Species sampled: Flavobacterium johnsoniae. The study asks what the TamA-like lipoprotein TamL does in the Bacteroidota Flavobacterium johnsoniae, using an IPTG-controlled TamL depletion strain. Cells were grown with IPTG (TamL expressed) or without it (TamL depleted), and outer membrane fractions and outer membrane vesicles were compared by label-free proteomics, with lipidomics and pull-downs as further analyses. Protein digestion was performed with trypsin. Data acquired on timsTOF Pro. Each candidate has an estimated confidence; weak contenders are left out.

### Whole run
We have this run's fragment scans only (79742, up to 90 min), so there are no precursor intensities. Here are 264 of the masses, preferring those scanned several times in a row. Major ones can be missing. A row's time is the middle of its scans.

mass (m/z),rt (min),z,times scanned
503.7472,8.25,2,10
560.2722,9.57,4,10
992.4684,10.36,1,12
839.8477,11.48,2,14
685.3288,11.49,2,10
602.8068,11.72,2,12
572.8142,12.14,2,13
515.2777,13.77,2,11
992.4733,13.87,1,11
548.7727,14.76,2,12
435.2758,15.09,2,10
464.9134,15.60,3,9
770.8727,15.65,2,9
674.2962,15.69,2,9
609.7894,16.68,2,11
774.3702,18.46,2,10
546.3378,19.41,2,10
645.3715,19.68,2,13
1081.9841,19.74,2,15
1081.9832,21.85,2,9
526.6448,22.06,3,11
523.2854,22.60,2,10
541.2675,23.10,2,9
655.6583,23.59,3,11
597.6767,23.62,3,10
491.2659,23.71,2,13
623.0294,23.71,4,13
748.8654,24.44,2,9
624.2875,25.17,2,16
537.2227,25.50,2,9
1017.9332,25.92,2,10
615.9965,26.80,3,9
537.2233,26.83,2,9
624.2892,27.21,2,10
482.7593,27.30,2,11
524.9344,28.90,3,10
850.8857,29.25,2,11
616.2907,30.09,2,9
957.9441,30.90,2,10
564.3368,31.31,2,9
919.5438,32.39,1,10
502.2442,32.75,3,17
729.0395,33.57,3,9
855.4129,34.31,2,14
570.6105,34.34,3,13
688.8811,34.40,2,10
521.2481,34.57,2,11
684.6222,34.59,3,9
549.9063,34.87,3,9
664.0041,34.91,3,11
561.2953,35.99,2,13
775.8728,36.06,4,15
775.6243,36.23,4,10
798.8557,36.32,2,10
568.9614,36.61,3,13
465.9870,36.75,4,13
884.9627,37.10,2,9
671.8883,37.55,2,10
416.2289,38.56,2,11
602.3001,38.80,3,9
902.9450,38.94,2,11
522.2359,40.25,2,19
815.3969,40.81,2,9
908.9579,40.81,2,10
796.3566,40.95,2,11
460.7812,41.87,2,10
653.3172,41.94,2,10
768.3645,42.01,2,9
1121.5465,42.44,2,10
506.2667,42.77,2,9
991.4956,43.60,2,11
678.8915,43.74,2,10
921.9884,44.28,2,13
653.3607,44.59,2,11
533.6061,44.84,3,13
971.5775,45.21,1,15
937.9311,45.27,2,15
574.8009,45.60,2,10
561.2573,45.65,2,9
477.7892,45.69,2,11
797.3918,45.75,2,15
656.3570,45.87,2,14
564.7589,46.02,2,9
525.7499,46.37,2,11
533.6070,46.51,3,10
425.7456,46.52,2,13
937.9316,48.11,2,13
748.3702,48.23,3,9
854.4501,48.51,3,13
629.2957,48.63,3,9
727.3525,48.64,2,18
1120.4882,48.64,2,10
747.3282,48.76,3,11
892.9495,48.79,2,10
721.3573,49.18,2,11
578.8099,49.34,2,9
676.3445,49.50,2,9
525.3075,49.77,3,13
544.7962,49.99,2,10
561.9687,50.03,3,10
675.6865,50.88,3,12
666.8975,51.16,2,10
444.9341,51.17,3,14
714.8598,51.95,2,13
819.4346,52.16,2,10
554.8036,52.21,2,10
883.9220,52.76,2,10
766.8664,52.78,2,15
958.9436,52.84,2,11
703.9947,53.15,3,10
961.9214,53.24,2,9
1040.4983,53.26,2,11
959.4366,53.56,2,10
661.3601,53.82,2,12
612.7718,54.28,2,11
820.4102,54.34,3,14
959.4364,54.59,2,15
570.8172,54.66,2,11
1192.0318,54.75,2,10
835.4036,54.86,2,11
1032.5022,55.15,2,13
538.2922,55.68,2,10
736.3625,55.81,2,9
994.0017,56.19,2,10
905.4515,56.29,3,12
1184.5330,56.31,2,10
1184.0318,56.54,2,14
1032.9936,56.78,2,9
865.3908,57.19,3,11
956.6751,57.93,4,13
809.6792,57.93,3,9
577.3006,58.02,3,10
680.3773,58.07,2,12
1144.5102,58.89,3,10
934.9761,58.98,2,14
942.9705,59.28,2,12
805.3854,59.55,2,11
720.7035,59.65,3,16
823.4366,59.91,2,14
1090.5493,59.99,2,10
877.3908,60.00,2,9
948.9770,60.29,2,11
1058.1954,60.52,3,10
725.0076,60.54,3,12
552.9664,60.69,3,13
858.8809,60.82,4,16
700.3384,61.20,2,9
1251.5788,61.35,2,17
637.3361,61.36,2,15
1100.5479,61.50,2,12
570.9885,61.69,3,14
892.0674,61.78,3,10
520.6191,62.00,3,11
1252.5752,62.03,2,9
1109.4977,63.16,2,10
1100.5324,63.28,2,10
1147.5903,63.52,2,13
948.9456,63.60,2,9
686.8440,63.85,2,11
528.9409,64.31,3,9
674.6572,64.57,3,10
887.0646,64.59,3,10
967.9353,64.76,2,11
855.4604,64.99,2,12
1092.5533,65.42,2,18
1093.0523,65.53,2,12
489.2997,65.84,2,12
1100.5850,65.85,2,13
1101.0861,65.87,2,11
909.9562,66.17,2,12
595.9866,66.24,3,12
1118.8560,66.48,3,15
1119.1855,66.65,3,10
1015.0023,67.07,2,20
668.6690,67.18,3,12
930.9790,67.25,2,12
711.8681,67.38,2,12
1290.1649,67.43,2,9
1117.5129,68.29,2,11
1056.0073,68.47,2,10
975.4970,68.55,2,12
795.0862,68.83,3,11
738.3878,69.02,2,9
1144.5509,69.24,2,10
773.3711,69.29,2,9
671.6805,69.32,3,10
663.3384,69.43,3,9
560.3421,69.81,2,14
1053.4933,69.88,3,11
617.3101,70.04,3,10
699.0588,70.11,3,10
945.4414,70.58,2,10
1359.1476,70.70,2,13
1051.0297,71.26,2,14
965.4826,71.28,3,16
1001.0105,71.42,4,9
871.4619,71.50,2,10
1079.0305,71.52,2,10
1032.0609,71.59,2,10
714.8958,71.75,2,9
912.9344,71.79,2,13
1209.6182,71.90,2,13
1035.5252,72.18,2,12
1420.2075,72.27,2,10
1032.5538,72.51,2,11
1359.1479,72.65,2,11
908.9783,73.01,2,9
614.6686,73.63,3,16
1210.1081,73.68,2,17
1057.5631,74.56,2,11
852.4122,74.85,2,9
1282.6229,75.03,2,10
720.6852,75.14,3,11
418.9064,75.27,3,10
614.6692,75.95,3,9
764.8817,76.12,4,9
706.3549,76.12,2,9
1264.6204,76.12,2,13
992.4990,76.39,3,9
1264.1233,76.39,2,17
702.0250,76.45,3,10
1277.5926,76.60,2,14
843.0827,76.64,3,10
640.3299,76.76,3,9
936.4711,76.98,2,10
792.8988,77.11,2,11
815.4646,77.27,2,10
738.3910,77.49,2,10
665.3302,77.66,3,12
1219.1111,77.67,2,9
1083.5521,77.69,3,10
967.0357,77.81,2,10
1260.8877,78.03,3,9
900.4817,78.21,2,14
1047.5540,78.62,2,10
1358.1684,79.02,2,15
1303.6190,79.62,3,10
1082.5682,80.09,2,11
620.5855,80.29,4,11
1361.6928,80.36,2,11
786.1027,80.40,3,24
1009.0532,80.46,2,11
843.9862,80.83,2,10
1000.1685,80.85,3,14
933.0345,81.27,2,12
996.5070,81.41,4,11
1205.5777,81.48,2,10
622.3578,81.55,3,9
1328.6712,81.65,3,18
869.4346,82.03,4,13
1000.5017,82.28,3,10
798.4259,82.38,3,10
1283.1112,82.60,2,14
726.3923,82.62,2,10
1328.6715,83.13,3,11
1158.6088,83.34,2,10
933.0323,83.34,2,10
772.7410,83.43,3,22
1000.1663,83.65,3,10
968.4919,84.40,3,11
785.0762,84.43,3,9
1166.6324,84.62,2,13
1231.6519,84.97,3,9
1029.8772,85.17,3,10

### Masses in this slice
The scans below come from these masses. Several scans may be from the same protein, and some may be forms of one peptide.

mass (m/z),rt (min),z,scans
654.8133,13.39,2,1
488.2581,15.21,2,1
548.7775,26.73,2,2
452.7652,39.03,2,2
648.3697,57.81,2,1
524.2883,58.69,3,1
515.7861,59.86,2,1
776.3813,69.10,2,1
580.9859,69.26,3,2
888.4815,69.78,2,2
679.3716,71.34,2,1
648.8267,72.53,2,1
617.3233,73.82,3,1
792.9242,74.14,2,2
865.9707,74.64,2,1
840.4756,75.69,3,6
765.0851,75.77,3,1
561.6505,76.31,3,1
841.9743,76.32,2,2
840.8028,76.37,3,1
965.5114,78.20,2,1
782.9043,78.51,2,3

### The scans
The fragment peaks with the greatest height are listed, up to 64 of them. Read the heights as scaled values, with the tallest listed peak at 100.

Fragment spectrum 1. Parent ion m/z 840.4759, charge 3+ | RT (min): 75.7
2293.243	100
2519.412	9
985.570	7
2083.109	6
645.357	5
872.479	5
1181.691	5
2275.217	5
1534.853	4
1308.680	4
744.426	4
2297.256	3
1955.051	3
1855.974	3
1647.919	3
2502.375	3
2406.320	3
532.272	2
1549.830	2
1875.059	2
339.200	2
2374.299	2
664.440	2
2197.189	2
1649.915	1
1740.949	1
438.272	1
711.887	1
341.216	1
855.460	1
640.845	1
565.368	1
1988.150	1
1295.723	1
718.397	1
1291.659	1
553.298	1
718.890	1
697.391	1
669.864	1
Plausible peptides:
* IIPLQVDETSKNPVIQVLEQQK, confident
Assigned peaks: [(339.200, "int(PLQ)"), (341.216, "int(LQV)"), (438.272, "int(PLQV)"), (532.272, "y4"), (553.298, "int(PLQVD)"), (565.368, "b5"), (645.357, "y5"), (664.440, "b6"), (669.864, "b12++"), (718.397, "b13++"), (744.426, "y6"), (855.460, "y7-NH3"), (872.479, "y7"), (985.570, "y8"), (1181.691, "y10"), (1295.723, "y11"), (1534.853, "b14"), (1647.919, "b15"), (1740.949, "y15"), (1855.974, "y16"), (1875.059, "b17"), (1955.051, "y17"), (1988.150, "b18"), (2083.109, "y18"), (2275.217, "y20-H2O"), (2293.243, "y20"), (2406.320, "y21"), (2519.412, "parent")]

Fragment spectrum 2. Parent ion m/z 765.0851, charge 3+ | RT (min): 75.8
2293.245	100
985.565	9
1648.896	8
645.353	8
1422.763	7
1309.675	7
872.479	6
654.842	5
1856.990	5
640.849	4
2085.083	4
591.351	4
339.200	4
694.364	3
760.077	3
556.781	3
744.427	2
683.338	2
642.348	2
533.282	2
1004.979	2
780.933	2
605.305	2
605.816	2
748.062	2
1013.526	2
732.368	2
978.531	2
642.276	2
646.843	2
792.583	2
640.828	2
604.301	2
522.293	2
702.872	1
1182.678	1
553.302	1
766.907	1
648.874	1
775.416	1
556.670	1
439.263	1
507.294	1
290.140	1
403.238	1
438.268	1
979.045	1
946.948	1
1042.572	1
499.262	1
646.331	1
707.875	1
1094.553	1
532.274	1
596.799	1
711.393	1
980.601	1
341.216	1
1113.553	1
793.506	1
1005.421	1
Compared with scan 1, this peptide measures about 226.17 Da lighter. Shared peaks include scan 1's y4, y5, y6, y7 and y8. Shifted by that mass, divided by the ion's charge: that scan's b5 to 339.200 (b3 here), b6 to 438.268 (b4 here), b12++ to 556.781 (b10++ here), b13++ to 605.305 (b11++ here), b17 to 1648.896 (b15 here).
Plausible peptides:
* PLQVDETSKNPVIQVLEQQK, confident
Assigned peaks: [(339.200, "b3"), (341.216, "int(LQV)"), (403.238, "y3"), (438.268, "b4"), (439.263, "int(KNPV)"), (532.274, "y4"), (553.302, "b5"), (556.781, "b10++"), (591.351, "y10++"), (596.799, "b11-NH3++"), (605.305, "b11++"), (645.353, "y5"), (646.331, "b12-NH3++"), (654.842, "b12++"), (702.872, "b13-NH3++"), (711.393, "b13++"), (744.427, "y6"), (766.907, "b14-NH3++"), (775.416, "b14++"), (872.479, "y7"), (985.565, "y8"), (1094.553, "b10-H2O"), (1648.896, "b15"), (2293.245, "parent")]

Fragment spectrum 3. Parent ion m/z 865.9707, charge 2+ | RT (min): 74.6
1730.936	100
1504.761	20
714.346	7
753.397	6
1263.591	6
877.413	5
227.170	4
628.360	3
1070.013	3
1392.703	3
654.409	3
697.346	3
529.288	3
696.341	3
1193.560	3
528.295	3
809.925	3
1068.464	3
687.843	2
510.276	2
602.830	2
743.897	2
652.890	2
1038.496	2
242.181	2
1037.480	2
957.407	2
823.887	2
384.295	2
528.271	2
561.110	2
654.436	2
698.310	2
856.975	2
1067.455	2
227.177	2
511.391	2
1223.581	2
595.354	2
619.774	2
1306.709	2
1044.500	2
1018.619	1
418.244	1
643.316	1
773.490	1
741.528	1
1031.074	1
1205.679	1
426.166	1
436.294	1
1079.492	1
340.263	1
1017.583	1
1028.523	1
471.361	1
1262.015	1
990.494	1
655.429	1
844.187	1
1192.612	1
Plausible peptides:
* LLLKADSLYADFYAK, confident
Assigned peaks: [(227.177, "b2"), (340.263, "b3"), (426.166, "int(DFY)"), (643.316, "y5"), (654.409, "b6"), (687.843, "y12-NH3++"), (696.341, "y12++"), (714.346, "y6"), (743.897, "y13-H2O++"), (856.975, "parent-H2O++"), (877.413, "y7"), (990.494, "y8"), (1017.583, "b9"), (1263.591, "y11"), (1504.761, "y13"), (1730.936, "parent")]

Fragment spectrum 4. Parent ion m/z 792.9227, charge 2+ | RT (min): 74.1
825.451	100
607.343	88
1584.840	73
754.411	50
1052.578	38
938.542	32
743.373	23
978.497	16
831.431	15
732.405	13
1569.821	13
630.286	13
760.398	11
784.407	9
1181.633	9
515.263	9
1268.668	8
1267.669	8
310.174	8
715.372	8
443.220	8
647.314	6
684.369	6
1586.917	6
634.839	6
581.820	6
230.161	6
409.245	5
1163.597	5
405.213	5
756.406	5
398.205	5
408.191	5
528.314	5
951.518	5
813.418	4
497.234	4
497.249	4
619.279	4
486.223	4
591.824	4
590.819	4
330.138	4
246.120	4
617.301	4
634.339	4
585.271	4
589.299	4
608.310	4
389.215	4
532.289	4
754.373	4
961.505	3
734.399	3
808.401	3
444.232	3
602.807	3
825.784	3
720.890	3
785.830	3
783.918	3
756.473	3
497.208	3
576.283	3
Plausible peptides:
* FGISQNIAFPTVYK, confident
Assigned peaks: [(310.174, "y2"), (330.138, "int(SQN)"), (405.213, "b4"), (409.245, "y3"), (515.263, "b5-H2O"), (581.820, "y10-H2O++"), (590.819, "y10++"), (607.343, "y5"), (630.286, "b6-NH3"), (634.339, "y11++"), (647.314, "b6"), (732.405, "a7"), (743.373, "b7-NH3"), (754.411, "y6"), (760.398, "b7"), (783.918, "parent-H2O++"), (784.407, "parent-NH3++"), (813.418, "b8-H2O"), (825.451, "y7"), (831.431, "b8"), (938.542, "y8"), (978.497, "b9"), (1052.578, "y9"), (1163.597, "y10-NH3"), (1267.669, "y11"), (1268.668, "y11 13C"), (1584.840, "parent")]

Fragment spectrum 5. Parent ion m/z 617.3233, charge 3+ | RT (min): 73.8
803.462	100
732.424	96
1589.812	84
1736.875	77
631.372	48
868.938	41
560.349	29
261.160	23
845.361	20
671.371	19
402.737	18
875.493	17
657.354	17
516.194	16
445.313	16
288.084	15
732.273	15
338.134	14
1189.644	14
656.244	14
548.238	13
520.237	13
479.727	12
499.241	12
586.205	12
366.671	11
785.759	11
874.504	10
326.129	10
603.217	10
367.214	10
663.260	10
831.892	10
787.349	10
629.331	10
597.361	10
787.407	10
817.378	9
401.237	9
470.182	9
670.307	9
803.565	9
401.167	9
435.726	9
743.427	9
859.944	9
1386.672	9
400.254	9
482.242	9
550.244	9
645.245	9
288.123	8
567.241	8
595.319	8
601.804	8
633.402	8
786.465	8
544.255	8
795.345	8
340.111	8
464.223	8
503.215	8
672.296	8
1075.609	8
Plausible peptides:
* IFGDDLDSLAATADKLGK, confident
Assigned peaks: [(261.160, "b2"), (288.084, "int(GDD)"), (401.167, "int(GDDL)"), (445.313, "y4"), (520.237, "a5"), (548.238, "b5"), (560.349, "y5"), (595.319, "y12++"), (631.372, "y6"), (732.424, "y7"), (803.462, "y8"), (845.361, "b8-H2O"), (859.944, "y17-H2O++"), (868.938, "y17++"), (874.504, "y9"), (1189.644, "y12"), (1589.812, "y16"), (1736.875, "y17")]

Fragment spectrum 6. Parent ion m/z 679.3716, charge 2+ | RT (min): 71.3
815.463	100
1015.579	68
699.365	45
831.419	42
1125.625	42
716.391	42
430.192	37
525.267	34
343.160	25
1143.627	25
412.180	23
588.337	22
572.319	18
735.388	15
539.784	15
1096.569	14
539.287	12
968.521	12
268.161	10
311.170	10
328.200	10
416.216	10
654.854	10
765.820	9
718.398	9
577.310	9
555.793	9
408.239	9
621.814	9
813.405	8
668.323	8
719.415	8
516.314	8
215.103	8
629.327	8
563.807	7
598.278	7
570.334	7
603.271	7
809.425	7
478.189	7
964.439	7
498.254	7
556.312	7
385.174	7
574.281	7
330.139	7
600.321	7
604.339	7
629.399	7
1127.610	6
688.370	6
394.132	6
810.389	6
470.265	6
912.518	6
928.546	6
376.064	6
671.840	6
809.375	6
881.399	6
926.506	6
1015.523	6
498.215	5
Plausible peptides:
* DVQSIVQELQAK, confident
Assigned peaks: [(215.103, "b2"), (328.200, "y3-H2O"), (343.160, "b3"), (408.239, "y7++"), (412.180, "b4-H2O"), (430.192, "b4"), (525.267, "b5-H2O"), (563.807, "y10-NH3++"), (570.334, "y5-H2O"), (572.319, "y10++"), (588.337, "y5"), (699.365, "y6-NH3"), (716.391, "y6"), (815.463, "y7"), (928.546, "y8"), (1015.579, "y9"), (1125.625, "y10-H2O"), (1143.627, "y10")]
Likely also present: NSQIISSLINAAK, charge 2, m/z 679.88; its peaks: b3 330.139, y5 516.314, b5 556.312, y6 629.399

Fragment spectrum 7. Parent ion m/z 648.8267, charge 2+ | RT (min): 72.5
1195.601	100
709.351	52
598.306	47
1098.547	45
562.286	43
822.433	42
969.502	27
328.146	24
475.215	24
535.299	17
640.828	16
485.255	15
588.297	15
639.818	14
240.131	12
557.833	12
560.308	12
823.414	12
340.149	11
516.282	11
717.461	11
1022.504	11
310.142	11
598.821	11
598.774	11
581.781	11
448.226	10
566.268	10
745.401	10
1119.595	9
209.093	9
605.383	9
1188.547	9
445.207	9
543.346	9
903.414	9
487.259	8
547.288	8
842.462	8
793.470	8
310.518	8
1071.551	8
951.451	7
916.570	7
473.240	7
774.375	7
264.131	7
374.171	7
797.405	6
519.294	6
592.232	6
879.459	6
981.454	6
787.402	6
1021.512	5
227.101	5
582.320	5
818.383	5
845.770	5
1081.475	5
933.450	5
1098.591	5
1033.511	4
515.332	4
Plausible peptides:
* TPFELSEKMSK, possible
* TFPELSEKMSK, unlikely
The peaks leave doubt about the order of one residue pair.
Assigned peaks (best match): [(374.171, "int(PFE)"), (475.215, "b4"), (560.308, "a5"), (588.297, "b5"), (598.306, "y10++"), (639.818, "parent-H2O++"), (709.351, "y6"), (822.433, "y7"), (933.450, "y8-H2O"), (1098.547, "y9"), (1195.601, "y10")]

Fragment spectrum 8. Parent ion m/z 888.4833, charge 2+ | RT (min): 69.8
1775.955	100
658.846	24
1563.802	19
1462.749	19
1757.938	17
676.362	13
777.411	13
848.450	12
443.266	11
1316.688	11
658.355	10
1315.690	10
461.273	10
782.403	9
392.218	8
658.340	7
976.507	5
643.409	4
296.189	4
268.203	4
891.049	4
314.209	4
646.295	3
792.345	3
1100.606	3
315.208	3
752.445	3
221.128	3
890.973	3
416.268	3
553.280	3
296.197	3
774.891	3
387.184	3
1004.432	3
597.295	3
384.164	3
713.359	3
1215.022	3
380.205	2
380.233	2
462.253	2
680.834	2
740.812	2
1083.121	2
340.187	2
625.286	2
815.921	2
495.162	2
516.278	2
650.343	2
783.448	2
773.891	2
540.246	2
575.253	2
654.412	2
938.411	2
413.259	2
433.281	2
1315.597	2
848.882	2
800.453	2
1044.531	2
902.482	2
Plausible peptides:
* LVTFPIEQATGNISGTK, confident
Assigned peaks: [(296.197, "b3-H2O"), (314.209, "b3"), (340.187, "int(PIE)"), (380.205, "y8-H2O++"), (392.218, "y4"), (433.281, "a4"), (443.266, "b4-H2O"), (461.273, "b4"), (553.280, "y11++"), (658.340, "y13++"), (658.355, "y7-H2O"), (676.362, "y7"), (773.891, "y15-NH3++"), (777.411, "y8"), (782.403, "y15++"), (800.453, "b7"), (848.450, "y9"), (976.507, "y10"), (1100.606, "b10"), (1315.690, "y13"), (1316.688, "y13 13C"), (1462.749, "y14"), (1563.802, "y15"), (1775.955, "parent")]

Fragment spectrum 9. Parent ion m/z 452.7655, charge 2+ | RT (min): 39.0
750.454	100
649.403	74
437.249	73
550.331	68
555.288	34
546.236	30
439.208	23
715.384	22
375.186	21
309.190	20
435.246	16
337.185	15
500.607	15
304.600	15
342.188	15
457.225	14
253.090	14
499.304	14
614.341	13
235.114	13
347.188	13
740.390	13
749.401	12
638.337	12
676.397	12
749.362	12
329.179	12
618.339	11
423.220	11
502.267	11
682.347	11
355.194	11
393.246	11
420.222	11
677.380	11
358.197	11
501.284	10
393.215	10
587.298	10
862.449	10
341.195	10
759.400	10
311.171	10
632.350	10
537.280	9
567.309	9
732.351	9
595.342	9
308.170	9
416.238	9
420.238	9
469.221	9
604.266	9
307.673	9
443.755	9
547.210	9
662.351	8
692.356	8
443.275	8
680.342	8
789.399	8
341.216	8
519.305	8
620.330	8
Plausible peptides:
* GPTVLYVR, confident
Assigned peaks: [(337.185, "b4-H2O"), (355.194, "b4"), (420.222, "y3-NH3"), (437.249, "y3"), (443.755, "parent-H2O++"), (550.331, "y4"), (649.403, "y5"), (750.454, "y6")]

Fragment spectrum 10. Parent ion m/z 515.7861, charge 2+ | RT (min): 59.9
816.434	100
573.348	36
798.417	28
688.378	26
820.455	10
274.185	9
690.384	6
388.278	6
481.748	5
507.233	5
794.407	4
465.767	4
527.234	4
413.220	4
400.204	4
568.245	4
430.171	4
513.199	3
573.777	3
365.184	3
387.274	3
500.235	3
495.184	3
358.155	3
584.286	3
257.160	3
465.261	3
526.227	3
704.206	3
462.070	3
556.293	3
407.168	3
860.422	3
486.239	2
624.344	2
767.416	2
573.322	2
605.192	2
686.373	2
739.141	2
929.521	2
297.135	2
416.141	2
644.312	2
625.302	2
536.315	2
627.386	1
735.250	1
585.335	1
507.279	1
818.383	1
Plausible peptides:
* TIQDWIVR, confident
Assigned peaks: [(257.160, "y2-NH3"), (274.185, "y2"), (387.274, "y3"), (400.204, "y6-NH3++"), (430.171, "int(QDW)"), (465.261, "y7++"), (507.279, "parent-NH3++"), (573.348, "y4"), (644.312, "b5"), (688.378, "y5"), (798.417, "y6-H2O"), (816.434, "y6"), (929.521, "y7")]

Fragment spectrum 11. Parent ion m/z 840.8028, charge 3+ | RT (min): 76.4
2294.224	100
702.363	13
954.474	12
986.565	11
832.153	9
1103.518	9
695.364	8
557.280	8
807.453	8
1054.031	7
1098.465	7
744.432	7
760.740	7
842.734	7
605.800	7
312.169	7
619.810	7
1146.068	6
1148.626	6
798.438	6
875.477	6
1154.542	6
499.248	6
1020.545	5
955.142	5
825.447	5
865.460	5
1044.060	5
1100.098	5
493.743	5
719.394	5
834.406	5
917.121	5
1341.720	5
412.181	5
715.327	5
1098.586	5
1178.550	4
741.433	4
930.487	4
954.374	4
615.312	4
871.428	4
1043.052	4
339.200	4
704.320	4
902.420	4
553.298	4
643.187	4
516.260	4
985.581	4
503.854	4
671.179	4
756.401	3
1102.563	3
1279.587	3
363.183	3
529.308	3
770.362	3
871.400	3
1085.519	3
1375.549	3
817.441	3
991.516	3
Plausible peptides: unidentified

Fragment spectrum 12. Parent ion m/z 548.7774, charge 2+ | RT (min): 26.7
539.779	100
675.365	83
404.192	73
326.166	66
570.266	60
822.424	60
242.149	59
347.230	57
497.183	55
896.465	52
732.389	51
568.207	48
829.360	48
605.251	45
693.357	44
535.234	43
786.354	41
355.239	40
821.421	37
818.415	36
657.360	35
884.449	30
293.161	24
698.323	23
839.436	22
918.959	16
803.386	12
Plausible peptides:
* FQQMTNLSK, confident
Assigned peaks: [(347.230, "y3"), (404.192, "b3"), (535.234, "b4"), (693.357, "y6"), (821.421, "y7")]

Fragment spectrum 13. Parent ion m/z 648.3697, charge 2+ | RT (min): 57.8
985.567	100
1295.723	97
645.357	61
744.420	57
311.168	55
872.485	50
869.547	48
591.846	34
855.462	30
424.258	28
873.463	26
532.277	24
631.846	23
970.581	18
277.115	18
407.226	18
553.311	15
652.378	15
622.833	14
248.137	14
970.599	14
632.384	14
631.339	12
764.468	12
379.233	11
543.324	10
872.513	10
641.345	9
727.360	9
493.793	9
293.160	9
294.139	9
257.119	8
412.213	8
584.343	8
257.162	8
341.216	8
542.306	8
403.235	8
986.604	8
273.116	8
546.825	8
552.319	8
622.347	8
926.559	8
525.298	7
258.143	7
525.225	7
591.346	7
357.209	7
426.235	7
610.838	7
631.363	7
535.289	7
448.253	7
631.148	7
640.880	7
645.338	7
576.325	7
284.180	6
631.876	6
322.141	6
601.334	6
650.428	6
Compared with scan 2, the neutral mass is about 997.51 Da lighter. The peaks in common include that scan's y3, y4, y5, y6, y7, y8 and y10++.
Plausible peptides:
* NPVIQVLEQQK, confident
Assigned peaks: [(257.162, "y2-H2O"), (258.143, "y2-NH3"), (293.160, "b3-H2O"), (311.168, "b3"), (403.235, "y3"), (407.226, "b4-NH3"), (424.258, "b4"), (532.277, "y4"), (535.289, "b5-NH3"), (552.319, "b5"), (591.346, "y10++"), (645.357, "y5"), (650.428, "int(PVIQVL)"), (744.420, "y6"), (764.468, "b7"), (855.462, "y7-NH3"), (872.485, "y7"), (985.567, "y8")]

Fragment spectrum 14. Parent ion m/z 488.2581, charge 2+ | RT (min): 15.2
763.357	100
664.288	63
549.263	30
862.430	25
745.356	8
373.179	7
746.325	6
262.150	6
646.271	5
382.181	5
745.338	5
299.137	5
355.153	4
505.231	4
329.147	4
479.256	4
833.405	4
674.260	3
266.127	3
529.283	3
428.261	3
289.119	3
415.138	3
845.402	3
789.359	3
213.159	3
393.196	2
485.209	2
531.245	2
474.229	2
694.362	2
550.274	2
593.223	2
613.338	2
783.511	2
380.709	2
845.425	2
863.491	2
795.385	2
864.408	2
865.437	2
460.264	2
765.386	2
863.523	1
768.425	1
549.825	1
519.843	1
Plausible peptides:
* IVVDGTESR, confident
Assigned peaks: [(213.159, "b2"), (262.150, "y2"), (266.127, "y5-H2O++"), (373.179, "y3-H2O"), (382.181, "y7++"), (474.229, "y4-H2O"), (479.256, "parent-H2O++"), (531.245, "y5-H2O"), (549.263, "y5"), (646.271, "y6-H2O"), (664.288, "y6"), (745.356, "y7-H2O"), (746.325, "y7-NH3"), (763.357, "y7"), (845.402, "y8-NH3"), (862.430, "y8")]

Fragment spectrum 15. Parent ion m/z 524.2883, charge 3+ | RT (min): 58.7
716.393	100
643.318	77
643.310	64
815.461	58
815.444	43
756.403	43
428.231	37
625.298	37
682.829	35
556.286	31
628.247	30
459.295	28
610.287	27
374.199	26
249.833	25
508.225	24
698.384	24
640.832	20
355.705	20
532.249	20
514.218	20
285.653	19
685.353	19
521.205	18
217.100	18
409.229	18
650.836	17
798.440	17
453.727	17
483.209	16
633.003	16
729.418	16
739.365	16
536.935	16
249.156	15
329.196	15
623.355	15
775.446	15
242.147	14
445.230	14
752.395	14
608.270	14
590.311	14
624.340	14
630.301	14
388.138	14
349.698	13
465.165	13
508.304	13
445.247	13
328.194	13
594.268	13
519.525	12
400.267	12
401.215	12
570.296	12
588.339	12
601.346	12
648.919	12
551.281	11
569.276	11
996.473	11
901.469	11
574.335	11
Compared with scan 6, this peptide measures about 213.11 Da heavier. Recurring here: scan 6's y5, y6 and y7. Shifted by that mass: scan 6's b3 to 556.286 (b5 here), b4 to 643.318 (b6 here).
Plausible peptides:
* GRDVQSIVQELQAK, confident
Assigned peaks: [(349.698, "y6-H2O++"), (428.231, "b4"), (459.295, "y4"), (556.286, "b5"), (588.339, "y5"), (643.318, "b6"), (698.384, "y6-H2O"), (716.393, "y6"), (756.403, "b7"), (798.440, "y7-NH3"), (815.461, "y7")]

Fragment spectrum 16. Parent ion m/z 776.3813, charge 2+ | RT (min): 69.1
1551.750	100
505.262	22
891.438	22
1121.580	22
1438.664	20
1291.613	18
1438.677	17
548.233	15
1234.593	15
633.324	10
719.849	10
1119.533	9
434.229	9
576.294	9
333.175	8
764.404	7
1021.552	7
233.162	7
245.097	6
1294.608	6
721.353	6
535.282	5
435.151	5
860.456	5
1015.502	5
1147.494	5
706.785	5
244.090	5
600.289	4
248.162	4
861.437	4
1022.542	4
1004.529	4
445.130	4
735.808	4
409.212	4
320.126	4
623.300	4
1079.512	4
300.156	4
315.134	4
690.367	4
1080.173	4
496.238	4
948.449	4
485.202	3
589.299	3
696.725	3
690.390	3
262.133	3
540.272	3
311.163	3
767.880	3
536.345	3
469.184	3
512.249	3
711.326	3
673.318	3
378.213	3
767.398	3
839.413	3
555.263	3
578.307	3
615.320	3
Compared with scan 5, this peptide measures about 298.20 Da lighter. Recurring here: that scan's b5. Shifted by that mass: that scan's y6 to 333.175 (y3 here), y7 to 434.229 (y4 here), y8 to 505.262 (y5 here), y9 to 576.294 (y6 here), y12 to 891.438 (y9 here).
Plausible peptides:
* IFGDDLDSLAATADK, confident
Assigned peaks: [(233.162, "a2"), (320.126, "int(FGD)"), (333.175, "y3"), (434.229, "y4"), (435.151, "int(FGDD)"), (505.262, "y5"), (548.233, "b5"), (576.294, "y6"), (711.326, "y14-NH3++"), (719.849, "y14++"), (767.880, "parent-NH3++"), (891.438, "y9"), (1004.529, "y10"), (1119.533, "y11"), (1234.593, "y12"), (1291.613, "y13"), (1438.664, "y14"), (1551.750, "parent")]

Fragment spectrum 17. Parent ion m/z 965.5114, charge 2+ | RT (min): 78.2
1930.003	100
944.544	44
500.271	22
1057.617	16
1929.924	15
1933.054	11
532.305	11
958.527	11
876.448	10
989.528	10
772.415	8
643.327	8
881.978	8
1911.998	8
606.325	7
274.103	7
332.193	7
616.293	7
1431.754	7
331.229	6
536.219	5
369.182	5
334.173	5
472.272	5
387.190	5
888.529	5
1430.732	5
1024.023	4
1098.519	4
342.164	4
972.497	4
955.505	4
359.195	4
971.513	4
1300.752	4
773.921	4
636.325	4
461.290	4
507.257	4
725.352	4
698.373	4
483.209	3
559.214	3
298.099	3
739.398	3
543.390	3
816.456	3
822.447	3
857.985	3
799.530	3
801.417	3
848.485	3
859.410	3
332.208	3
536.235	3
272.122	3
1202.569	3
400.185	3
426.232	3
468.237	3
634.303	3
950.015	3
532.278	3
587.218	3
Plausible peptides:
* SEGLIGSLEDIGNISIANK, probable
Assigned peaks: [(274.103, "b3"), (332.193, "y3"), (359.195, "a4"), (369.182, "b4-H2O"), (387.190, "b4"), (472.272, "a5"), (500.271, "b5"), (532.305, "y5"), (739.398, "b8-H2O"), (772.415, "y15++"), (816.456, "y8"), (1430.732, "y14"), (1930.003, "parent")]

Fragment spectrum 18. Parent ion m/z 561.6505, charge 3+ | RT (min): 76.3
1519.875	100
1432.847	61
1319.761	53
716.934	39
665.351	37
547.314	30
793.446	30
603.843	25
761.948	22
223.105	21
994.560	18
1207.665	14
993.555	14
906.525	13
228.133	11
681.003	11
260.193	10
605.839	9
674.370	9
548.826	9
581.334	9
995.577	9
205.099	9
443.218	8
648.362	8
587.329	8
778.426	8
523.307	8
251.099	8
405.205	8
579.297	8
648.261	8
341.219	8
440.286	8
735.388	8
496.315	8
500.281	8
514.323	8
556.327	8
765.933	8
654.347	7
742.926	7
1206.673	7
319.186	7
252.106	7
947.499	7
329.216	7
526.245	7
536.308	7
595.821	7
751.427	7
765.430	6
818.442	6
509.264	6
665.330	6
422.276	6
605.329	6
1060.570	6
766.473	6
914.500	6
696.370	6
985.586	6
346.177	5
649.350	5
Plausible peptides:
* YSLLNVSLKEFELK, confident
Assigned peaks: [(223.105, "a2"), (228.133, "int(LN)"), (251.099, "b2"), (260.193, "y2"), (329.216, "int(SLK)"), (341.219, "int(LLN)"), (346.177, "b3-H2O"), (440.286, "int(LLNV)"), (536.308, "y4"), (603.843, "y10++"), (665.351, "y5"), (716.934, "y12++"), (751.427, "y13-H2O++"), (793.446, "y6"), (906.525, "y7"), (993.555, "y8"), (1206.673, "y10"), (1319.761, "y11"), (1432.847, "y12"), (1519.875, "y13")]

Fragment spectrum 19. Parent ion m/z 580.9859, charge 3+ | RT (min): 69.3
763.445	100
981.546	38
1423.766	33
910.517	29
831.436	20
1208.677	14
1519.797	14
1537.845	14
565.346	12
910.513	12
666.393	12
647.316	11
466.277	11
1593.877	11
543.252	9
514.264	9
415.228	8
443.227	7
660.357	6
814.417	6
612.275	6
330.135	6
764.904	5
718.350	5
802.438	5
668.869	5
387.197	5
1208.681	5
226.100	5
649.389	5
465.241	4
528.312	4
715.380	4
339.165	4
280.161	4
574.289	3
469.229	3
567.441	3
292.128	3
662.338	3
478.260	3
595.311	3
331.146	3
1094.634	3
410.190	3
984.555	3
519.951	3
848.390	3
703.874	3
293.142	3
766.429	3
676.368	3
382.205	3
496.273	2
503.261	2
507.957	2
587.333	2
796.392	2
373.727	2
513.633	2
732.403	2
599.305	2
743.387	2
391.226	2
Relative to scan 4, the neutral mass is about 156.11 Da heavier. The peaks in common include that scan's b6 and b8. Moved by the same mass: that scan's y2 to 466.277 (y3 here), y3 to 565.346 (y4 here), y5 to 763.445 (y6 here), y6 to 910.513 (y7 here), y7 to 981.546 (y8 here).
Plausible peptides:
* FGISQNIAFPTVYKR, confident
Assigned peaks: [(443.227, "int(ISQN)"), (466.277, "y3"), (565.346, "y4"), (647.316, "b6"), (660.357, "y11-NH3++"), (666.393, "y5"), (668.869, "y11++"), (703.874, "y12-NH3++"), (763.445, "y6"), (831.436, "b8"), (910.513, "y7"), (981.546, "y8"), (1094.634, "y9"), (1208.677, "y10"), (1423.766, "y12"), (1593.877, "y14")]

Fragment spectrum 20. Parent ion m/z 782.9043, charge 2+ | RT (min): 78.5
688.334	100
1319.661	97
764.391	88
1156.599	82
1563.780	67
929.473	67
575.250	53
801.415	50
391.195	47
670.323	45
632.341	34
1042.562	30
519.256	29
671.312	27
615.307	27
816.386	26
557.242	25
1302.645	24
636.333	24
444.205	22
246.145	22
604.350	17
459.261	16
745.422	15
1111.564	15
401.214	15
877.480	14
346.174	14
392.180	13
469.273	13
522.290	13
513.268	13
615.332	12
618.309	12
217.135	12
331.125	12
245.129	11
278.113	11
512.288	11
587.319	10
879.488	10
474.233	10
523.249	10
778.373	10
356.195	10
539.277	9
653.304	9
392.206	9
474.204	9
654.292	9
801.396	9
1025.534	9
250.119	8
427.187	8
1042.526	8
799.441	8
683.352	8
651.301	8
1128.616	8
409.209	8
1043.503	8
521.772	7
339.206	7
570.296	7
Plausible peptides:
* MLNDTIIQINYLN, confident
Assigned peaks: [(217.135, "a2"), (245.129, "b2"), (246.145, "y2"), (250.119, "int(NY-CO)"), (278.113, "int(NY)"), (331.125, "int(NDT)"), (356.195, "int(QIN)"), (391.195, "y3-H2O"), (392.180, "y3-NH3"), (409.209, "y3"), (444.205, "int(LNDT)"), (469.273, "int(IQIN)"), (474.204, "b4"), (519.256, "int(QINY)"), (523.249, "y4"), (557.242, "b5-H2O"), (575.250, "b5"), (636.333, "y5"), (670.323, "b6-H2O"), (671.312, "b6-NH3"), (688.334, "b6"), (764.391, "y6"), (801.415, "b7"), (877.480, "y7"), (929.473, "b8"), (1025.534, "b9-NH3"), (1042.562, "b9"), (1156.599, "b10"), (1302.645, "b11-NH3"), (1319.661, "b11")]

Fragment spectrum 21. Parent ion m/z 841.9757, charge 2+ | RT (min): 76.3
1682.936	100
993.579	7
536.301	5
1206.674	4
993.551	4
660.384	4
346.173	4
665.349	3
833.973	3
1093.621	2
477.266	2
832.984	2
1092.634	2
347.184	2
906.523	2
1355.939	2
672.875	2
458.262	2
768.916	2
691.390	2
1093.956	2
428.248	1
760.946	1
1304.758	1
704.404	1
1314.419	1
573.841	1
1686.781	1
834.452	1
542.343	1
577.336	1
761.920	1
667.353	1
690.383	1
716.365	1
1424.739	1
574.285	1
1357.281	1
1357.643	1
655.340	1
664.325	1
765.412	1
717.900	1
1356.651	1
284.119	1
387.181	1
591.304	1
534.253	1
Same neutral mass as scan 18, at another charge and at about the same time. The peaks in common include that scan's y4, y5, y7, y8 and y10.
Plausible peptides:
* YSLLNVSLKEFELK, confident
Assigned peaks: [(346.173, "b3-H2O"), (477.266, "b4"), (536.301, "y4"), (574.285, "b5-NH3"), (591.304, "b5"), (660.384, "y11++"), (665.349, "y5"), (690.383, "b6"), (768.916, "b13++"), (906.523, "y7"), (993.551, "y8"), (1092.634, "y9"), (1206.674, "y10"), (1682.936, "parent")]

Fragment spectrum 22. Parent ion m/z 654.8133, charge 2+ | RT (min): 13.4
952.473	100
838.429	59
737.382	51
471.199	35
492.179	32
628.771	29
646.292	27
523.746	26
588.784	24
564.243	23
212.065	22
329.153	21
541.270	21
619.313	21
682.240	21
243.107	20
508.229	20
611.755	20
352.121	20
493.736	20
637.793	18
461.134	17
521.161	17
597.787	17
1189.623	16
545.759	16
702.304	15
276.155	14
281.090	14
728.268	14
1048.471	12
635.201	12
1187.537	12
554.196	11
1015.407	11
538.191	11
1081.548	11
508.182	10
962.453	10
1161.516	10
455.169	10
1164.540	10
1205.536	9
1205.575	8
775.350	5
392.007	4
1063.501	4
Plausible peptides:
* NNQNTGGAYIEK, probable
Assigned peaks: [(212.065, "b2-NH3"), (243.107, "int(NQ)"), (276.155, "y2"), (329.153, "a3"), (471.199, "b4"), (588.784, "y11-H2O++"), (597.787, "y11++"), (646.292, "parent-NH3++"), (737.382, "y7"), (838.429, "y8"), (952.473, "y9"), (1063.501, "y10-NH3")]

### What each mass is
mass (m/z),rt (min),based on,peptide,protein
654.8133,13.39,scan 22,NNQNTGGAYIEK,Cobalt-zinc-cadmium resistance protein CzcA (A0A1M6Y2J2)
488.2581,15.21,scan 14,IVVDGTESR,Cobalt-zinc-cadmium resistance protein CzcA (A0A1M6Y2J2)
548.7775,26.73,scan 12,FQQMTNLSK,Cobalt-zinc-cadmium resistance protein CzcA (A0A1M6Y2J2)
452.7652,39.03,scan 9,GPTVLYVR,Cobalt-zinc-cadmium resistance protein CzcA (A0A1M6Y2J2)
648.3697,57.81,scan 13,NPVIQVLEQQK,Cobalt-zinc-cadmium resistance protein CzcA (A0A1M6Y2J2)
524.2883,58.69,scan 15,GRDVQSIVQELQAK,Cobalt-zinc-cadmium resistance protein CzcA (A0A1M6Y2J2)
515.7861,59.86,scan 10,TIQDWIVR,Cobalt-zinc-cadmium resistance protein CzcA (A0A1M6Y2J2)
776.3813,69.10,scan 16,IFGDDLDSLAATADK,Cobalt-zinc-cadmium resistance protein CzcA (A0A1M6Y2J2)
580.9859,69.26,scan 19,FGISQNIAFPTVYKR,Cobalt-zinc-cadmium resistance protein CzcA (A0A1M6Y2J2)
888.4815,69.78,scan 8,LVTFPIEQATGNISGTK,Cobalt-zinc-cadmium resistance protein CzcA (A0A1M6Y2J2)
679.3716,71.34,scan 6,DVQSIVQELQAK,Cobalt-zinc-cadmium resistance protein CzcA (A0A1M6Y2J2)
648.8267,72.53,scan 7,TPFELSEKMSK (only a guess),-
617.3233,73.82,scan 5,IFGDDLDSLAATADKLGK,Cobalt-zinc-cadmium resistance protein CzcA (A0A1M6Y2J2)
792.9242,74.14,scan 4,FGISQNIAFPTVYK,Cobalt-zinc-cadmium resistance protein CzcA (A0A1M6Y2J2)
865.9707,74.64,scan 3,LLLKADSLYADFYAK,Cobalt-zinc-cadmium resistance protein CzcA (A0A1M6Y2J2)
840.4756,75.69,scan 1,IIPLQVDETSKNPVIQVLEQQK,Cobalt-zinc-cadmium resistance protein CzcA (A0A1M6Y2J2)
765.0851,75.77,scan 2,PLQVDETSKNPVIQVLEQQK,Cobalt-zinc-cadmium resistance protein CzcA (A0A1M6Y2J2)
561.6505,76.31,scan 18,YSLLNVSLKEFELK,Cobalt-zinc-cadmium resistance protein CzcA (A0A1M6Y2J2)
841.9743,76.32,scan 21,YSLLNVSLKEFELK,Cobalt-zinc-cadmium resistance protein CzcA (A0A1M6Y2J2)
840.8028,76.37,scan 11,unknown,-
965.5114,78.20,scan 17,SEGLIGSLEDIGNISIANK,Cobalt-zinc-cadmium resistance protein CzcA (A0A1M6Y2J2)
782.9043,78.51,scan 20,MLNDTIIQINYLN,Cobalt-zinc-cadmium resistance protein CzcA (A0A1M6Y2J2)

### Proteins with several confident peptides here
- Scans 1, 2, 3, 4, 5, 6, 8, 9, 10, 12, 13, 14, 15, 16, 17, 18, 19, 20, 21 and 22: 19 peptides of Cobalt-zinc-cadmium resistance protein CzcA (SAMN05444388_1253, A0A1M6Y2J2). These scans cover residues 64-80, 162-169, 217-255, 426-434, 691-708, 836-849, 968-976, 1127-1141, 1152-1165, 1184-1198, 1259-1280 and 1434-1446 of its 1446 residues.